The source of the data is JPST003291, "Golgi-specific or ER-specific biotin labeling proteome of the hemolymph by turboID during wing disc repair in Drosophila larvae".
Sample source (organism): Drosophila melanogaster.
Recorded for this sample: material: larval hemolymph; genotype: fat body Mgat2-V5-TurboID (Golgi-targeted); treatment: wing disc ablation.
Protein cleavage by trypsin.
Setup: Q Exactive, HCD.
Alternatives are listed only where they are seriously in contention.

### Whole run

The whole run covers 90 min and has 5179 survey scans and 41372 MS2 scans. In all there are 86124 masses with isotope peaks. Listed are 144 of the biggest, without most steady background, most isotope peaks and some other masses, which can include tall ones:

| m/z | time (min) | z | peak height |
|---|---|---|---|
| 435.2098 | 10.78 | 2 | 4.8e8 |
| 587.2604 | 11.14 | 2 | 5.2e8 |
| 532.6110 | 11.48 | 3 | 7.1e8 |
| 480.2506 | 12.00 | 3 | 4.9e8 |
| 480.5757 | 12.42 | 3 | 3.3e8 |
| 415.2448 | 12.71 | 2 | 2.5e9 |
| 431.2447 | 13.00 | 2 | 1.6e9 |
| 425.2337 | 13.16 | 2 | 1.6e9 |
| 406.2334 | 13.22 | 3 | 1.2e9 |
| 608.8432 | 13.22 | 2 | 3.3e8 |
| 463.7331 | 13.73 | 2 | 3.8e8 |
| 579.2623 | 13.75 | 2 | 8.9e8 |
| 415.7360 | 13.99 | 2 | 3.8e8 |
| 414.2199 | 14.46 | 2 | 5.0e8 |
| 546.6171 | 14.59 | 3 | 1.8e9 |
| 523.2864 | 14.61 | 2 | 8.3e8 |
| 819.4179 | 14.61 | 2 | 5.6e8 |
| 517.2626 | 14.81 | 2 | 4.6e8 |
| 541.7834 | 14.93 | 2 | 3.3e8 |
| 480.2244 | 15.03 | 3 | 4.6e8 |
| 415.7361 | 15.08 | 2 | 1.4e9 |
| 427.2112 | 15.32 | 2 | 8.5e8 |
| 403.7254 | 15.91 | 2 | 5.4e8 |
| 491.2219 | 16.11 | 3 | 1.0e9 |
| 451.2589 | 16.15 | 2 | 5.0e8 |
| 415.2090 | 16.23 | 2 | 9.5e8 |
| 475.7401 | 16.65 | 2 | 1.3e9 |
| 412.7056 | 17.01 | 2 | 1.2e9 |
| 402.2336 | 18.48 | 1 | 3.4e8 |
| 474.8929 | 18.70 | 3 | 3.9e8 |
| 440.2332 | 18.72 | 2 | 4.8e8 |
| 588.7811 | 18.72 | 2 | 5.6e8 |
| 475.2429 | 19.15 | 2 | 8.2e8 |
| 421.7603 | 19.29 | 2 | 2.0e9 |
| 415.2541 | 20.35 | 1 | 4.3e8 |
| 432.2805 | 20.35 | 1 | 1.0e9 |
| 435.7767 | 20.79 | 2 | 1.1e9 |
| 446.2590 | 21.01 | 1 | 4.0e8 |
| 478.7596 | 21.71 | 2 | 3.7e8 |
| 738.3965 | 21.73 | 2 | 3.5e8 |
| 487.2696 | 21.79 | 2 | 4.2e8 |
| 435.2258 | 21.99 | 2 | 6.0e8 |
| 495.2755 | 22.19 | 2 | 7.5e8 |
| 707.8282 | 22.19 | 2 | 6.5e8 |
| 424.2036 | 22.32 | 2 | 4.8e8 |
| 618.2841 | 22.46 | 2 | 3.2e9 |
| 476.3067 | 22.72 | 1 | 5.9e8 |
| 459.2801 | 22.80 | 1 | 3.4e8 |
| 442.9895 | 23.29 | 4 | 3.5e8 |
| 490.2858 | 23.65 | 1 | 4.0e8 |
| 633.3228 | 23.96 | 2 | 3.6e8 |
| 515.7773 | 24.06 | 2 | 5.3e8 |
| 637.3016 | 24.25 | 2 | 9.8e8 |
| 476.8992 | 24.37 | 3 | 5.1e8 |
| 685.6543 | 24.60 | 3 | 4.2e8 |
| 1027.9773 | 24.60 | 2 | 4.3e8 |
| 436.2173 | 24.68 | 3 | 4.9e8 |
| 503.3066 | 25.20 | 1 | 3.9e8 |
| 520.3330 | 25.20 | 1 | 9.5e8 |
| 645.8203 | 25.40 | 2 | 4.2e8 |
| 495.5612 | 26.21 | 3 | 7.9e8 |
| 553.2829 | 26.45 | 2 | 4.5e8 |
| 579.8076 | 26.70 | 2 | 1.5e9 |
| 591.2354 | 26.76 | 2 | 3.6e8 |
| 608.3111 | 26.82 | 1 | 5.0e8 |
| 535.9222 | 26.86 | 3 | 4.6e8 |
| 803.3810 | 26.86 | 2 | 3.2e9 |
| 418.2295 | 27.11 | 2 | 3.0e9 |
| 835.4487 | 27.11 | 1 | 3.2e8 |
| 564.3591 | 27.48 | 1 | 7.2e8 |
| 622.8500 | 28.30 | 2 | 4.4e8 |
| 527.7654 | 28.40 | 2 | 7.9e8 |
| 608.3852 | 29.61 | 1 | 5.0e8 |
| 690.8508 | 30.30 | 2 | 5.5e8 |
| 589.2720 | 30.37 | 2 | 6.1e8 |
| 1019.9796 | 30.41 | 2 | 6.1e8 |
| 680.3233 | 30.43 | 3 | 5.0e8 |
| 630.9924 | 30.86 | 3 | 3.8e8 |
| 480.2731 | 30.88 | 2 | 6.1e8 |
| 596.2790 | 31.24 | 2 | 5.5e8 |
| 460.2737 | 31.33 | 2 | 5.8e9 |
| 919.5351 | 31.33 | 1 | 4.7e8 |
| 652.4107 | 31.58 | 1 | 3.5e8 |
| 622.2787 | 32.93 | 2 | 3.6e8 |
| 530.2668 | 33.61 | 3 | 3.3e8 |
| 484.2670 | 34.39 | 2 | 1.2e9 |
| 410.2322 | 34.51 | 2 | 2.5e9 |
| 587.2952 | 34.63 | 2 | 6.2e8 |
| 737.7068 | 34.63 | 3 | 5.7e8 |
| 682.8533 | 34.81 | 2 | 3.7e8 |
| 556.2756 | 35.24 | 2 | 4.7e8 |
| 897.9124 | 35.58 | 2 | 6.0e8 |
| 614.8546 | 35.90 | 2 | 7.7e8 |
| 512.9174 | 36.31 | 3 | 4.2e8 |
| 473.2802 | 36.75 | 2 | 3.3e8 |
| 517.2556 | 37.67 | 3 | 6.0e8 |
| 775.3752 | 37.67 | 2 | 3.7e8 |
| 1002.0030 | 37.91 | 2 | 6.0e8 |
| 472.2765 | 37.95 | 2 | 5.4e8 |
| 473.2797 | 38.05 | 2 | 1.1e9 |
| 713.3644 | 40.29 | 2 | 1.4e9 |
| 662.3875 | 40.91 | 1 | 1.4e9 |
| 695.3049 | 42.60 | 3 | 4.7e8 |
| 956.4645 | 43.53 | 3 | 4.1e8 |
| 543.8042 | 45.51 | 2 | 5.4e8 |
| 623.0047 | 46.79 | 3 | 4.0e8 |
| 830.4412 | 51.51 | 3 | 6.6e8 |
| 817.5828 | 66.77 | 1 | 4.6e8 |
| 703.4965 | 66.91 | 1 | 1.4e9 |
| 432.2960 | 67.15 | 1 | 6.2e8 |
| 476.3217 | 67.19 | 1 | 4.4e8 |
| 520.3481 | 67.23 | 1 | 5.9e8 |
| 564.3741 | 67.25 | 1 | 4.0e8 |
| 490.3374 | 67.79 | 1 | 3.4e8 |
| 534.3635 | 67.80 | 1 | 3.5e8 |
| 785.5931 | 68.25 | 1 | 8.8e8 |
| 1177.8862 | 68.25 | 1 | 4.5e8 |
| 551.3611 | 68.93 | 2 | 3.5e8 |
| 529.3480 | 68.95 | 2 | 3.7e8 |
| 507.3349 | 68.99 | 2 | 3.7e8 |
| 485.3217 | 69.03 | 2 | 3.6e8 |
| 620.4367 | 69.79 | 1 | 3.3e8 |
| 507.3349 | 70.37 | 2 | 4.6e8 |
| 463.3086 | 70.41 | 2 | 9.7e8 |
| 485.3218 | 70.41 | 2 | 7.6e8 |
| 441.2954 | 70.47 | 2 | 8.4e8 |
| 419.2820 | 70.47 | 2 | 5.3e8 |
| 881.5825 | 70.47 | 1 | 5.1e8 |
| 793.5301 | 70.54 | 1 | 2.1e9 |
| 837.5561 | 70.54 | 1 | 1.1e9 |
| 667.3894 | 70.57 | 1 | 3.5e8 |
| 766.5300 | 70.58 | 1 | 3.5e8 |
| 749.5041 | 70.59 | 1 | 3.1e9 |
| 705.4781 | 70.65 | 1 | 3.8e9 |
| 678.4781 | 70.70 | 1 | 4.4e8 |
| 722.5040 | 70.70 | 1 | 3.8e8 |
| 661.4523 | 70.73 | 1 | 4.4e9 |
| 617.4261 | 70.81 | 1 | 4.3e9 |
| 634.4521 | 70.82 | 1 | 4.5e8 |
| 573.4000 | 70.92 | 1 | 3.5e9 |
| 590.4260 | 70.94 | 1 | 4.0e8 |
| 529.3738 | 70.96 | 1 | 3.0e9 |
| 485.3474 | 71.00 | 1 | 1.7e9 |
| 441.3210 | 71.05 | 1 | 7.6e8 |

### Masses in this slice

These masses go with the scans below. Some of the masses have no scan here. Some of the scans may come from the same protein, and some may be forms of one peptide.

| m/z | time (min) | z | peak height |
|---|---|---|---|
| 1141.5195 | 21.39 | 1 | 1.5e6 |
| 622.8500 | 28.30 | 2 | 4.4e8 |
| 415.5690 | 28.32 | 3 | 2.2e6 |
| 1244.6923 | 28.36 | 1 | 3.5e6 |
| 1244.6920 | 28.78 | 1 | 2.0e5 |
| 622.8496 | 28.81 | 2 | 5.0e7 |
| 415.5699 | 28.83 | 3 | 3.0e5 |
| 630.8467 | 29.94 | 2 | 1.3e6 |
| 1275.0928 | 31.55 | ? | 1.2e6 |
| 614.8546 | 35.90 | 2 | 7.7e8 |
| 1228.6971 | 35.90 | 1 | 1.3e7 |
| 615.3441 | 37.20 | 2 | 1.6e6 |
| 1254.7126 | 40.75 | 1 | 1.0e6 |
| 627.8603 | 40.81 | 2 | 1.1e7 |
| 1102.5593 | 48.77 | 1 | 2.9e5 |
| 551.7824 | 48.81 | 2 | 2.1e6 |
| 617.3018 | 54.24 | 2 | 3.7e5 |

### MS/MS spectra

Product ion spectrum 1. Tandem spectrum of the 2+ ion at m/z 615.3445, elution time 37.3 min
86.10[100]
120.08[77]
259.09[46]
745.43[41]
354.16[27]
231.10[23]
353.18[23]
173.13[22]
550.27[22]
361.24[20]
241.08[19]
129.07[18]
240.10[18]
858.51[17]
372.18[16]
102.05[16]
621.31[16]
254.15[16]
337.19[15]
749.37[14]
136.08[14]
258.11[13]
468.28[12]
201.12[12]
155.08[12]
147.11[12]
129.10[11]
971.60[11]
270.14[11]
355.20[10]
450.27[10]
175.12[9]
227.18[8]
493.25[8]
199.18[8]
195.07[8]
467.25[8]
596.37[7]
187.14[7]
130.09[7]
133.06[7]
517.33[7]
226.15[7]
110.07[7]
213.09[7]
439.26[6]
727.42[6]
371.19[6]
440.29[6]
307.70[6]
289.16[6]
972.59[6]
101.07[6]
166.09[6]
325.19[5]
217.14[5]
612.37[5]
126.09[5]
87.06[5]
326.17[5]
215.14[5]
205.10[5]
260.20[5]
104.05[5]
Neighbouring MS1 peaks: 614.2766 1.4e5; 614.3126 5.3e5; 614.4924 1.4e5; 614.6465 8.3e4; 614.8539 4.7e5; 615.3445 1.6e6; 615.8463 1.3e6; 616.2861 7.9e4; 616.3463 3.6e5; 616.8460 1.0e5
Best candidate: EQ[Deamidated]LLMPGVTLK
Confidence: 95%
From: Larval serum protein 1 alpha chain (Lsp1alpha, P11995)
Assigned peaks: imm. L/I 86.10; a1 102.05; imm. M 104.05; y1-H2O 129.10; y1-NH3 130.09; y1 147.11; internal-PG 155.08; internal-VT-CO 173.13; internal-TL-CO 187.14; internal-LL-CO 199.18; internal-VT 201.12; internal-TL 215.14; internal-LL 227.18; a2 231.10; b2-H2O 241.08; internal-PGV 254.15; b2 259.09; y2 260.20; y6^2 307.70; b3-H2O 354.16; y3 361.24; b3 372.18; b4-H2O 467.25; internal-PGVTL 468.28; y5 517.33; y6-H2O 596.37; y7-H2O 727.42; y7 745.43; y8 858.51; y9 971.60

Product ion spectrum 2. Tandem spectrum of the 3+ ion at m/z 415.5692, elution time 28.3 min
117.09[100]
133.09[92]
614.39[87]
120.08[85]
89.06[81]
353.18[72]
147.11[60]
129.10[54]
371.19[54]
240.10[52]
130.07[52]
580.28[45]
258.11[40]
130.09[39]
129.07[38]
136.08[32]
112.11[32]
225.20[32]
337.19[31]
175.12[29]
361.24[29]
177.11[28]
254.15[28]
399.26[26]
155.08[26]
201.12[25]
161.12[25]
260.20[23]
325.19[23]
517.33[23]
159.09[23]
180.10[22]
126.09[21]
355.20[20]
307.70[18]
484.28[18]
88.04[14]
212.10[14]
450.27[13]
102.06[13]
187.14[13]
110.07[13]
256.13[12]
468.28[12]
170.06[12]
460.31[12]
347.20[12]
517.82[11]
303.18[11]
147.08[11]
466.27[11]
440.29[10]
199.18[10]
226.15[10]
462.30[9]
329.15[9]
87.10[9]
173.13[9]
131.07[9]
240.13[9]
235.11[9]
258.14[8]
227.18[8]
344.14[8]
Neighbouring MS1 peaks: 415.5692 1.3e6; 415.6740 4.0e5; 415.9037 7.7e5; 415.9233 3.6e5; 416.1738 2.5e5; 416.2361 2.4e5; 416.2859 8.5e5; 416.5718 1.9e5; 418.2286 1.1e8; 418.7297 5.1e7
Relative to scan 1, this peptide measures about 15.01 Da heavier. The peaks in common include that scan's y1, y2, y3, y5 and y6^2.
Best candidate: EQLLM[Oxidation]PGVTLK
Confidence: 99%
From: Larval serum protein 1 alpha chain (Lsp1alpha, P11995)
Assigned peaks: a1 102.06; y1-H2O 129.10; y1-NH3 130.09; y1 147.11; b2-H2O 240.10; internal-PGV 254.15; b2 258.11; y2 260.20; y6^2 307.70; b3-H2O 353.18; internal-PGVT 355.20; y3 361.24; b3 371.19; y4 460.31; b4-H2O 466.27; internal-PGVTL 468.28; b4 484.28; y5 517.33; y6 614.39

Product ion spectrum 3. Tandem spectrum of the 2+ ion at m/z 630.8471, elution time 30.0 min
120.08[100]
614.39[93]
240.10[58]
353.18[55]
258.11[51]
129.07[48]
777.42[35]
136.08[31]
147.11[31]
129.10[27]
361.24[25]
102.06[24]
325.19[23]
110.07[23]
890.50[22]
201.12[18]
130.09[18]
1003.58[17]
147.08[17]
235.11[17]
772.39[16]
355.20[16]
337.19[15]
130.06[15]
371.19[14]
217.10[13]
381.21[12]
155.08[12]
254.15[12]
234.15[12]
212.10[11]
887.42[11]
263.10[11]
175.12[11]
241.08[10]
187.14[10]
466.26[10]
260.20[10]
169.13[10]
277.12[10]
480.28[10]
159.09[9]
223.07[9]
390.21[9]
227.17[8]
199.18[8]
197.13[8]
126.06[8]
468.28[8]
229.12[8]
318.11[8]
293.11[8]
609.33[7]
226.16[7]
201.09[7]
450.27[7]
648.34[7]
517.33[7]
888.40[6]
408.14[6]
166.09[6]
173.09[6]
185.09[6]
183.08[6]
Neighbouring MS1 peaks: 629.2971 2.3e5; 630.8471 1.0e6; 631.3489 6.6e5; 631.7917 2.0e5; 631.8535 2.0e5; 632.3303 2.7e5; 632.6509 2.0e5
Relative to scan 2, the neutral mass is about 15.99 Da heavier. The peaks in common include that scan's b2, b3, y1, y2, y3, y5 and y6.
Best candidate: EQLLM[Dioxidation]PGVTLK
Confidence: 90%
From: Larval serum protein 1 alpha chain (Lsp1alpha, P11995)
Assigned peaks: a1 102.06; y1-H2O 129.10; y1-NH3 130.09; y1 147.11; internal-PG 155.08; internal-LL-CO 199.18; internal-VT 201.12; internal-LL 227.17; b2-H2O 240.10; b2-NH3 241.08; internal-PGV 254.15; b2 258.11; y2 260.20; internal-LM[Dioxidation] 277.12; internal-M[Dioxidation]PG 318.11; b3-H2O 353.18; internal-PGVT 355.20; y3 361.24; b3 371.19; internal-LLM[Dioxidation] 390.21; b4-H2O 466.26; internal-PGVTL 468.28; y5 517.33; y6 614.39; y7 777.42; y8 890.50; y9 1003.58

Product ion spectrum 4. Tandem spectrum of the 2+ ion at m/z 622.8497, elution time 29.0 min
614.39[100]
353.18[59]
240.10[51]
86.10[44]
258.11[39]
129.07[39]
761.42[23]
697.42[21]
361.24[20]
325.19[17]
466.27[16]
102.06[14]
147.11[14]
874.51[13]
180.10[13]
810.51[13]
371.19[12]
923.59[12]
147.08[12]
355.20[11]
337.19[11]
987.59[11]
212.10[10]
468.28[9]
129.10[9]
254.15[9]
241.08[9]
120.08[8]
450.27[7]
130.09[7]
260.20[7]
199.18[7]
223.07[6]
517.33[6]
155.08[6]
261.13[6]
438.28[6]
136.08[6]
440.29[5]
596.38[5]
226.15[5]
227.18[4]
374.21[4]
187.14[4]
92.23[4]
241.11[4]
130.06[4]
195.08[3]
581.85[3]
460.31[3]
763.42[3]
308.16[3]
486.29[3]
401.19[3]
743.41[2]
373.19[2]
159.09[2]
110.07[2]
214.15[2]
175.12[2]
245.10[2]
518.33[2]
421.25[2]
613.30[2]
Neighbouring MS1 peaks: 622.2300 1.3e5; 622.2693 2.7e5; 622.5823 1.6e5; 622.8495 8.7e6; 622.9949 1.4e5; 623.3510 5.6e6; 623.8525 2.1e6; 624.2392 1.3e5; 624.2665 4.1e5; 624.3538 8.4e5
Same neutral mass as scan 2, in a different charge state. Recurring here: scan 2's b2, b3, y1, y2, y3, y4, y5 and y6.
Best candidate: EQLLM[Oxidation]PGVTLK
Confidence: 99%
From: Larval serum protein 1 alpha chain (Lsp1alpha, P11995)
Assigned peaks: imm. L/I 86.10; a1 102.06; y1-H2O 129.10; y1-NH3 130.09; y1 147.11; internal-PG 155.08; internal-LL-CO 199.18; internal-LL 227.18; b2-H2O 240.10; b2-NH3 241.08; internal-M[Oxidation]P 245.10; internal-PGV 254.15; b2 258.11; y2 260.20; internal-LM[Oxidation] 261.13; b3-H2O 353.18; internal-PGVT 355.20; y3 361.24; b3 371.19; internal-LLM[Oxidation] 374.21; internal-M[Oxidation]PGV 401.19; y4 460.31; b4-H2O 466.27; internal-PGVTL 468.28; y5 517.33; y6-H2O 596.38; b5-H2O 613.30; y6 614.39; y7-CH4SO 697.42; y7-H2O 743.41; y7 761.42; y8-CH4SO 810.51; y8 874.51; y9-CH4SO 923.59; y9 987.59

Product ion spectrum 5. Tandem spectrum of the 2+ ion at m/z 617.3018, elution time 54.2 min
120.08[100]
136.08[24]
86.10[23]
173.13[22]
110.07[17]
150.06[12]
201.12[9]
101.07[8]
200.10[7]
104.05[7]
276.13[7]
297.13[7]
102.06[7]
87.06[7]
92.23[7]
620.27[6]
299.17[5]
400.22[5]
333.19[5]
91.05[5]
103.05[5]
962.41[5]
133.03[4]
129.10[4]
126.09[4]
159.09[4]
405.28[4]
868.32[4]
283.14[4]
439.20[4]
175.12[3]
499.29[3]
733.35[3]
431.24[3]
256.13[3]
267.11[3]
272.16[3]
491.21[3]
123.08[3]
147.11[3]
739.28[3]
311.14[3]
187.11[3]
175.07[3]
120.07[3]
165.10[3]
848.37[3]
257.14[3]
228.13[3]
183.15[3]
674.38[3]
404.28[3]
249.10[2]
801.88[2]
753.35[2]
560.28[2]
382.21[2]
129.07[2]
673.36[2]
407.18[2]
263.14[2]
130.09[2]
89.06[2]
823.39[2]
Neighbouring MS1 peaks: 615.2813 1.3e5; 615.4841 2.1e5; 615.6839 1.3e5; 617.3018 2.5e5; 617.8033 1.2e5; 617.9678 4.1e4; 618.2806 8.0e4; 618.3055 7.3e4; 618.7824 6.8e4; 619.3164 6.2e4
Best candidate: SIAQVYFQFM
Confidence: 80%
From: Larval serum protein 1 alpha chain (Lsp1alpha, P11995) (or a close relative), if the peptide is right
Assigned peaks: imm. L/I 86.10; imm. Q 101.07; imm. M 104.05; imm. F 120.08; imm. Y 136.08; y1 150.06; a2 173.13; internal-AQ 200.10; b2 201.12; internal-QV 228.13; internal-VY 263.14; b3 272.16; internal-FQ 276.13; internal-YF-CO 283.14; y2 297.13; internal-AQV 299.17; internal-YF 311.14; b4-H2O 382.21; b4 400.22; y3-H2O 407.18; internal-YFQ 439.20; b5 499.29

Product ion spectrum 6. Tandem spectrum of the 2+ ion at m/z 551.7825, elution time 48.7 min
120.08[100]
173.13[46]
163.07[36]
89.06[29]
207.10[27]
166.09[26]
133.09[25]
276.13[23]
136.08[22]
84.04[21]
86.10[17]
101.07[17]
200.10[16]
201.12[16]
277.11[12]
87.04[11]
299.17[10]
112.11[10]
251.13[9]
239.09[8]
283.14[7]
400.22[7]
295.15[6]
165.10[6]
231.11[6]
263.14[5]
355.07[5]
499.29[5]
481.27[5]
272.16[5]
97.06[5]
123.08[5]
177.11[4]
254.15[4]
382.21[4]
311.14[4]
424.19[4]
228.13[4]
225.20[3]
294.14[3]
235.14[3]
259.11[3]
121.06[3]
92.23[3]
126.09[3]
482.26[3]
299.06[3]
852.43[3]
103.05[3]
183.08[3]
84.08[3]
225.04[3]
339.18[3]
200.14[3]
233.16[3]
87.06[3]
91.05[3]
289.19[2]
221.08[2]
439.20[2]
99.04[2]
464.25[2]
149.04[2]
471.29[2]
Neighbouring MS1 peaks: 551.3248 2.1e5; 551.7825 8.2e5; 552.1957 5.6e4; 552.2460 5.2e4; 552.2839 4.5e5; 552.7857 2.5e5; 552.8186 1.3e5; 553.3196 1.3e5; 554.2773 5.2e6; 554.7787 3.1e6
Best candidate: SIAQVYFQF
Confidence: 99%
From: Larval serum protein 1 alpha chain (Lsp1alpha, P11995) (or a close relative)
Assigned peaks: imm. Q-NH3 84.04; imm. L/I 86.10; imm. Q 101.07; imm. F 120.08; imm. Y 136.08; y1 166.09; a2 173.13; internal-AQ 200.10; internal-QV-CO 200.14; b2 201.12; internal-QV 228.13; internal-VY-CO 235.14; b3-H2O 254.15; internal-VY 263.14; b3 272.16; y2-H2O 276.13; y2-NH3 277.11; internal-YF-CO 283.14; y2 294.14; internal-AQV 299.17; internal-YF 311.14; b4-H2O 382.21; b4 400.22; y3-NH3 424.19; internal-YFQ 439.20; a5 471.29; b5-H2O 481.27; b5-NH3 482.26; b5 499.29

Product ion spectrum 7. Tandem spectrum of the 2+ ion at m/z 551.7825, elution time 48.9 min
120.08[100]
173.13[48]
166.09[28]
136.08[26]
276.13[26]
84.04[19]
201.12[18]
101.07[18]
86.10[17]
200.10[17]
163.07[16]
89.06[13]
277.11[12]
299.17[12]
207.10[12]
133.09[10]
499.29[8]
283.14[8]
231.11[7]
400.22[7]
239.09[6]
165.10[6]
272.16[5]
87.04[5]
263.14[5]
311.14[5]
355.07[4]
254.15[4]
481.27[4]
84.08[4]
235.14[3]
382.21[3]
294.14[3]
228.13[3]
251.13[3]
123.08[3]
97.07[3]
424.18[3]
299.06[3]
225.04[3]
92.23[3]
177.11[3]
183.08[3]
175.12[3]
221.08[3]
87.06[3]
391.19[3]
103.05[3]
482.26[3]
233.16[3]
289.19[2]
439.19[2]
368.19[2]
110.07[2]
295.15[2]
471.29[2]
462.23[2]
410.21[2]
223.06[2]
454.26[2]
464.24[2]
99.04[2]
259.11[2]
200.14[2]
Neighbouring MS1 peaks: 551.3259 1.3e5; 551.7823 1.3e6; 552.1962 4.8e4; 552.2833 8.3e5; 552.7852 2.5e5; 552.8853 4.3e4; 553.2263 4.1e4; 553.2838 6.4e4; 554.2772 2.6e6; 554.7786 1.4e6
The same precursor as scan 6 and at about the same time. Shared peaks include scan 6's b2, b3, b4, b5, y1 and y2.
Best candidate: SIAQVYFQF
Confidence: 99%
From: Larval serum protein 1 alpha chain (Lsp1alpha, P11995) (or a close relative)
Assigned peaks: imm. Q-NH3 84.04; imm. L/I 86.10; imm. Q 101.07; imm. F 120.08; imm. Y 136.08; y1 166.09; a2 173.13; internal-AQ 200.10; internal-QV-CO 200.14; b2 201.12; internal-QV 228.13; internal-VY-CO 235.14; b3-H2O 254.15; internal-VY 263.14; b3 272.16; y2-H2O 276.13; y2-NH3 277.11; internal-YF-CO 283.14; y2 294.14; internal-AQV 299.17; internal-YF 311.14; b4-H2O 382.21; internal-QVY 391.19; b4 400.22; internal-VYF 410.21; y3-NH3 424.18; internal-YFQ 439.19; internal-AQVY 462.23; a5 471.29; b5-H2O 481.27; b5-NH3 482.26; b5 499.29

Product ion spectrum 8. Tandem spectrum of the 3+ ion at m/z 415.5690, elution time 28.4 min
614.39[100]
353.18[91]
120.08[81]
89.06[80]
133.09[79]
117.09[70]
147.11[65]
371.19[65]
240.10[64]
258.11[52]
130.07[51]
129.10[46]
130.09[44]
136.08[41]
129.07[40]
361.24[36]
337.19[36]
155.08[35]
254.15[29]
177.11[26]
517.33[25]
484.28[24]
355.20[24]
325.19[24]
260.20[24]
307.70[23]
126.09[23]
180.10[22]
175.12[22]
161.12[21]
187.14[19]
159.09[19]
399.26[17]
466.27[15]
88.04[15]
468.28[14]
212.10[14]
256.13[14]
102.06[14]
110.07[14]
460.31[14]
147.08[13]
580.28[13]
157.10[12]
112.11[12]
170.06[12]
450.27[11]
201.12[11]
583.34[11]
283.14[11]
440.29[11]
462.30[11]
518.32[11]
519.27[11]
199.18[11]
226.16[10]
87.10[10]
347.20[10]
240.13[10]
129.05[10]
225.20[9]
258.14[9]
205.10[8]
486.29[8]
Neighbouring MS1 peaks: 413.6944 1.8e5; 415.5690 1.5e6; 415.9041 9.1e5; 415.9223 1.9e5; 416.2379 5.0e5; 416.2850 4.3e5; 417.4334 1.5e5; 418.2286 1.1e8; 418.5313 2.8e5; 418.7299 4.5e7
Same neutral mass as scan 4, at another charge. Shared peaks include scan 4's b2, b3, y1, y2, y3, y4, y5 and y6.
Best candidate: EQLLM[Oxidation]PGVTLK
Confidence: 99%
From: Larval serum protein 1 alpha chain (Lsp1alpha, P11995)
Assigned peaks: a1 102.06; y1-H2O 129.10; y1-NH3 130.09; y1 147.11; b2-H2O 240.10; internal-GVT-H2O 240.13; internal-PGV 254.15; b2 258.11; internal-GVT 258.14; y2 260.20; y6^2 307.70; b3-H2O 353.18; internal-PGVT 355.20; y3 361.24; b3 371.19; y4 460.31; b4-H2O 466.27; internal-PGVTL 468.28; b4 484.28; y5 517.33; y6 614.39

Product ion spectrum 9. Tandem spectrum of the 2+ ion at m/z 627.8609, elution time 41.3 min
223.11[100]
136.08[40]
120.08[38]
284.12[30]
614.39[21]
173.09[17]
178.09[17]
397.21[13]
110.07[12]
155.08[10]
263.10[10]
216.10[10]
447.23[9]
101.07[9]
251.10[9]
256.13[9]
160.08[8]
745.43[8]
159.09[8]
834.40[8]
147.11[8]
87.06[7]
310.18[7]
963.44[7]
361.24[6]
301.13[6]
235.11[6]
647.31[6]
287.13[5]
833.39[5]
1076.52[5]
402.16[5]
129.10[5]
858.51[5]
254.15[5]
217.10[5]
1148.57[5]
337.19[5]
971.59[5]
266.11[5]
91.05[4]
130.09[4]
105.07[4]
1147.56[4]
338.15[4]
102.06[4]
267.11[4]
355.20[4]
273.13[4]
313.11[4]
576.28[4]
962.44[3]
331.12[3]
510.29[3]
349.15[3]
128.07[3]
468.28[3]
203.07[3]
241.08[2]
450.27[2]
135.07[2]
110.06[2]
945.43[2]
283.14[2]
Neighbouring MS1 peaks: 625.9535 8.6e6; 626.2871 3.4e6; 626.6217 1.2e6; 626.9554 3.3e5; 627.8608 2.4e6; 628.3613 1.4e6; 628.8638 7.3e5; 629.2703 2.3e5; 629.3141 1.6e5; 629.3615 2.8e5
Against scan 3, this peptide measures about 5.97 Da lighter. The peaks in common include scan 3's y1, y3 and y6.
Best candidate: [Delta:H(2)C(2)]-EQLLMPGVTLK
Confidence: 90%
From: Larval serum protein 1 alpha chain (Lsp1alpha, P11995)
Assigned peaks: imm. Q 101.07; imm. E 102.06; a1 128.07; y1-H2O 129.10; y1-NH3 130.09; y1 147.11; internal-PGV 254.15; a2 256.13; b2-H2O 266.11; b2 284.12; internal-PGVT 355.20; y3 361.24; b3 397.21; internal-PGVTL 468.28; b4 510.29; y6 614.39; y7 745.43; y8 858.51; y9 971.59

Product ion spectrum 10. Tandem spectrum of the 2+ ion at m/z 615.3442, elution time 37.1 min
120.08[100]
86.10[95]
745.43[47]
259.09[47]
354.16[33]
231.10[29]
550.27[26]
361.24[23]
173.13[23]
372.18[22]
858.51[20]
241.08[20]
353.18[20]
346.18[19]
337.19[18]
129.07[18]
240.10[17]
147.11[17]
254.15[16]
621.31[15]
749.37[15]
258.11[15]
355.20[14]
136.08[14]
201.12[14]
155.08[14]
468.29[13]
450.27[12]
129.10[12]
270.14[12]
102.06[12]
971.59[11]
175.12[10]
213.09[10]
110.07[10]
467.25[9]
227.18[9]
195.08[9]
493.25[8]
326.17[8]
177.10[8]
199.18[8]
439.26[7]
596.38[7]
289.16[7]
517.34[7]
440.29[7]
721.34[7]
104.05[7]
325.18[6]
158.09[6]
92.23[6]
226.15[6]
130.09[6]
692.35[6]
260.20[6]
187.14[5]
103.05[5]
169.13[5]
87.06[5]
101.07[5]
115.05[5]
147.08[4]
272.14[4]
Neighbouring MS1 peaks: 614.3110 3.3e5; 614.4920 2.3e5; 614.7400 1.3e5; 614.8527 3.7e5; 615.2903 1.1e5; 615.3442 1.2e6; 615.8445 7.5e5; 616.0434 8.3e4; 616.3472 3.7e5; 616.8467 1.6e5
Same precursor as scan 1 and at about the same time. Shared peaks include scan 1's b3, y1, y2, y3, y5, y7, y8 and y9.
Best candidate: EQ[Deamidated]LLMPGVTLK
Confidence: 98%
From: Larval serum protein 1 alpha chain (Lsp1alpha, P11995)
Assigned peaks: imm. L/I 86.10; a1 102.06; imm. M 104.05; y1-H2O 129.10; y1-NH3 130.09; y1 147.11; internal-PG 155.08; internal-VT-CO 173.13; internal-LL-CO 199.18; internal-VT 201.12; internal-LL 227.18; a2 231.10; b2-H2O 241.08; internal-PGV 254.15; b2 259.09; y2 260.20; b3-H2O 354.16; y3 361.24; b3 372.18; b4-H2O 467.25; y5 517.34; y6-H2O 596.38; y7 745.43; y8 858.51; y9 971.59

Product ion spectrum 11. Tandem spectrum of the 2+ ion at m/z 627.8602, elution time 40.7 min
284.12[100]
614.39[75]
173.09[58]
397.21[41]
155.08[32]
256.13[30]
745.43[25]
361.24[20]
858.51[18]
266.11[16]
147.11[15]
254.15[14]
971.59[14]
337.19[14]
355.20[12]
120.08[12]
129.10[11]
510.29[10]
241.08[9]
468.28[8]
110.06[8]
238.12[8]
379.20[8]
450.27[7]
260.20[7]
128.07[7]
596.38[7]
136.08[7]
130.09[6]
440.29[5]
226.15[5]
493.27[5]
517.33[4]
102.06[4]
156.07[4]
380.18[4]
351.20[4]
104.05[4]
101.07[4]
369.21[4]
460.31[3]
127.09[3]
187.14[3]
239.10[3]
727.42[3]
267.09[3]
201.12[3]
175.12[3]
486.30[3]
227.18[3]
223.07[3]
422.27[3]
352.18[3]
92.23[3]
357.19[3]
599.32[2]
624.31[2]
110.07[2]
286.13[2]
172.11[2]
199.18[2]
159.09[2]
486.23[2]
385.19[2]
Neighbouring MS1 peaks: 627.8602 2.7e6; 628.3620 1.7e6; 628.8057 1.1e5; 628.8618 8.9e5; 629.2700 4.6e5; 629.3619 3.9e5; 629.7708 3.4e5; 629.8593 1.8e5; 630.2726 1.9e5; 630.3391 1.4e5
The same precursor as scan 9. Shared peaks include that scan's b3, b4, y1, y3, y6, y7, y8 and y9.
Best candidate: [Delta:H(2)C(2)]-EQLLMPGVTLK
Confidence: 85%
From: Larval serum protein 1 alpha chain (Lsp1alpha, P11995)
Assigned peaks: imm. Q 101.07; imm. E 102.06; imm. M 104.05; internal-PG-CO 127.09; a1 128.07; y1-H2O 129.10; y1-NH3 130.09; y1 147.11; internal-PG 155.08; b1 156.07; internal-LL-CO 199.18; internal-VT 201.12; internal-LL 227.18; internal-PGV 254.15; a2 256.13; y2 260.20; b2-H2O 266.11; b2 284.12; internal-PGVT 355.20; y3 361.24; a3 369.21; b3-H2O 379.20; b3-NH3 380.18; internal-MPGV 385.19; b3 397.21; y4 460.31; internal-PGVTL 468.28; b4-NH3 493.27; b4 510.29; y5 517.33; y6-H2O 596.38; y6 614.39; b5-NH3 624.31; y7-H2O 727.42; y7 745.43; y8 858.51; y9 971.59

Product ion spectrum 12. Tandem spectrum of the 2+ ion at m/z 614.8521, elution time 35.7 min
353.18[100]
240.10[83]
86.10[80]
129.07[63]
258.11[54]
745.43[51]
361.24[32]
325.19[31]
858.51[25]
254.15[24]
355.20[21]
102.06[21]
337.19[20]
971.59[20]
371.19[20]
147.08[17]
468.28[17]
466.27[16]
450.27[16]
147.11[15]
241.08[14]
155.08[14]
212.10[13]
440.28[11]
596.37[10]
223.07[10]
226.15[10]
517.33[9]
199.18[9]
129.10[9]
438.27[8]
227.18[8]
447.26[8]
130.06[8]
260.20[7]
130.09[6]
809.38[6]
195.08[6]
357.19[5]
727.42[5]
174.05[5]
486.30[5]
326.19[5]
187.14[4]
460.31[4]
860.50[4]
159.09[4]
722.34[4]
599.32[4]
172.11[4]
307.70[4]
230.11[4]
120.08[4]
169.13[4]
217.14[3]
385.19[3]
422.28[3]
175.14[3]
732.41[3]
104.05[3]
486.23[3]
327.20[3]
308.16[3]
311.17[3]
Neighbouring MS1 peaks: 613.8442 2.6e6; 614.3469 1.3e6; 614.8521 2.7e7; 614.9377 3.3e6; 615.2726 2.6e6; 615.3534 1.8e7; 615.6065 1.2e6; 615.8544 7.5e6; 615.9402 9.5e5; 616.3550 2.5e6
Compared with scan 10, this peptide measures about 0.98 Da lighter. Recurring here: scan 10's y1, y2, y3, y5, y7, y8 and y9. Shifted by that mass: scan 10's b2 to 258.11, b3 to 371.19.
Best candidate: EQLLMPGVTLK
Confidence: 99%
From: Larval serum protein 1 alpha chain (Lsp1alpha, P11995)
Assigned peaks: imm. L/I 86.10; a1 102.06; imm. M 104.05; y1-H2O 129.10; y1-NH3 130.09; y1 147.11; internal-PG 155.08; internal-LL-CO 199.18; internal-LL 227.18; a2 230.11; b2-H2O 240.10; b2-NH3 241.08; internal-PGV 254.15; b2 258.11; y2 260.20; y6^2 307.70; b3-H2O 353.18; internal-PGVT 355.20; y3 361.24; b3 371.19; internal-MPGV 385.19; y4 460.31; b4-H2O 466.27; internal-PGVTL 468.28; y9^2 486.30; y5 517.33; y6-H2O 596.37; y7-H2O 727.42; y7 745.43; y8 858.51; y9 971.59

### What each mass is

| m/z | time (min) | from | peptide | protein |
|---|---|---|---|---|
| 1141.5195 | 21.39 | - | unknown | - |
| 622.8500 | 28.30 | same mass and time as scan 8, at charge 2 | EQLLM[Oxidation]PGVTLK | Lsp1alpha |
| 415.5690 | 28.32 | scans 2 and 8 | EQLLM[Oxidation]PGVTLK | Lsp1alpha |
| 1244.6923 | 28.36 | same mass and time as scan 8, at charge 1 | EQLLM[Oxidation]PGVTLK | Lsp1alpha |
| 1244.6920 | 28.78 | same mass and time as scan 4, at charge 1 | EQLLM[Oxidation]PGVTLK | Lsp1alpha |
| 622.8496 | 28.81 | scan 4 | EQLLM[Oxidation]PGVTLK | Lsp1alpha |
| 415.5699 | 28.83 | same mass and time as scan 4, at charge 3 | EQLLM[Oxidation]PGVTLK | Lsp1alpha |
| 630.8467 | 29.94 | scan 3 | EQLLM[Dioxidation]PGVTLK | Lsp1alpha |
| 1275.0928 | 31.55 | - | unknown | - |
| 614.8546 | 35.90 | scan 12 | EQLLMPGVTLK | Lsp1alpha |
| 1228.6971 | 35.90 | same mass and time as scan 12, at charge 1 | EQLLMPGVTLK | Lsp1alpha |
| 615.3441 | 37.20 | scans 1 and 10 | EQ[Deamidated]LLMPGVTLK | Lsp1alpha |
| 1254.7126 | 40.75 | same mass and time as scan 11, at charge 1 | [Delta:H(2)C(2)]-EQLLMPGVTLK | Lsp1alpha |
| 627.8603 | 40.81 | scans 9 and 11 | [Delta:H(2)C(2)]-EQLLMPGVTLK | Lsp1alpha |
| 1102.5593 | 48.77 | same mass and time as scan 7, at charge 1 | SIAQVYFQF | Lsp1alpha (or a close relative) |
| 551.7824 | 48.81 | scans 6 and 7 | SIAQVYFQF | Lsp1alpha (or a close relative) |
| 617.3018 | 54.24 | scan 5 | SIAQVYFQFM (uncertain) | Lsp1alpha (or a close relative), if the peptide is right |

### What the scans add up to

- Scans 1, 2, 3, 4, 6, 7, 8, 9, 10, 11 and 12: 2 peptides of Larval serum protein 1 alpha chain (Lsp1alpha, P11995). These scans cover residues 518-526 and 536-546 of its 816 residues. 1 of the peptides could also come from a close relative. Scan 5 may belong here too.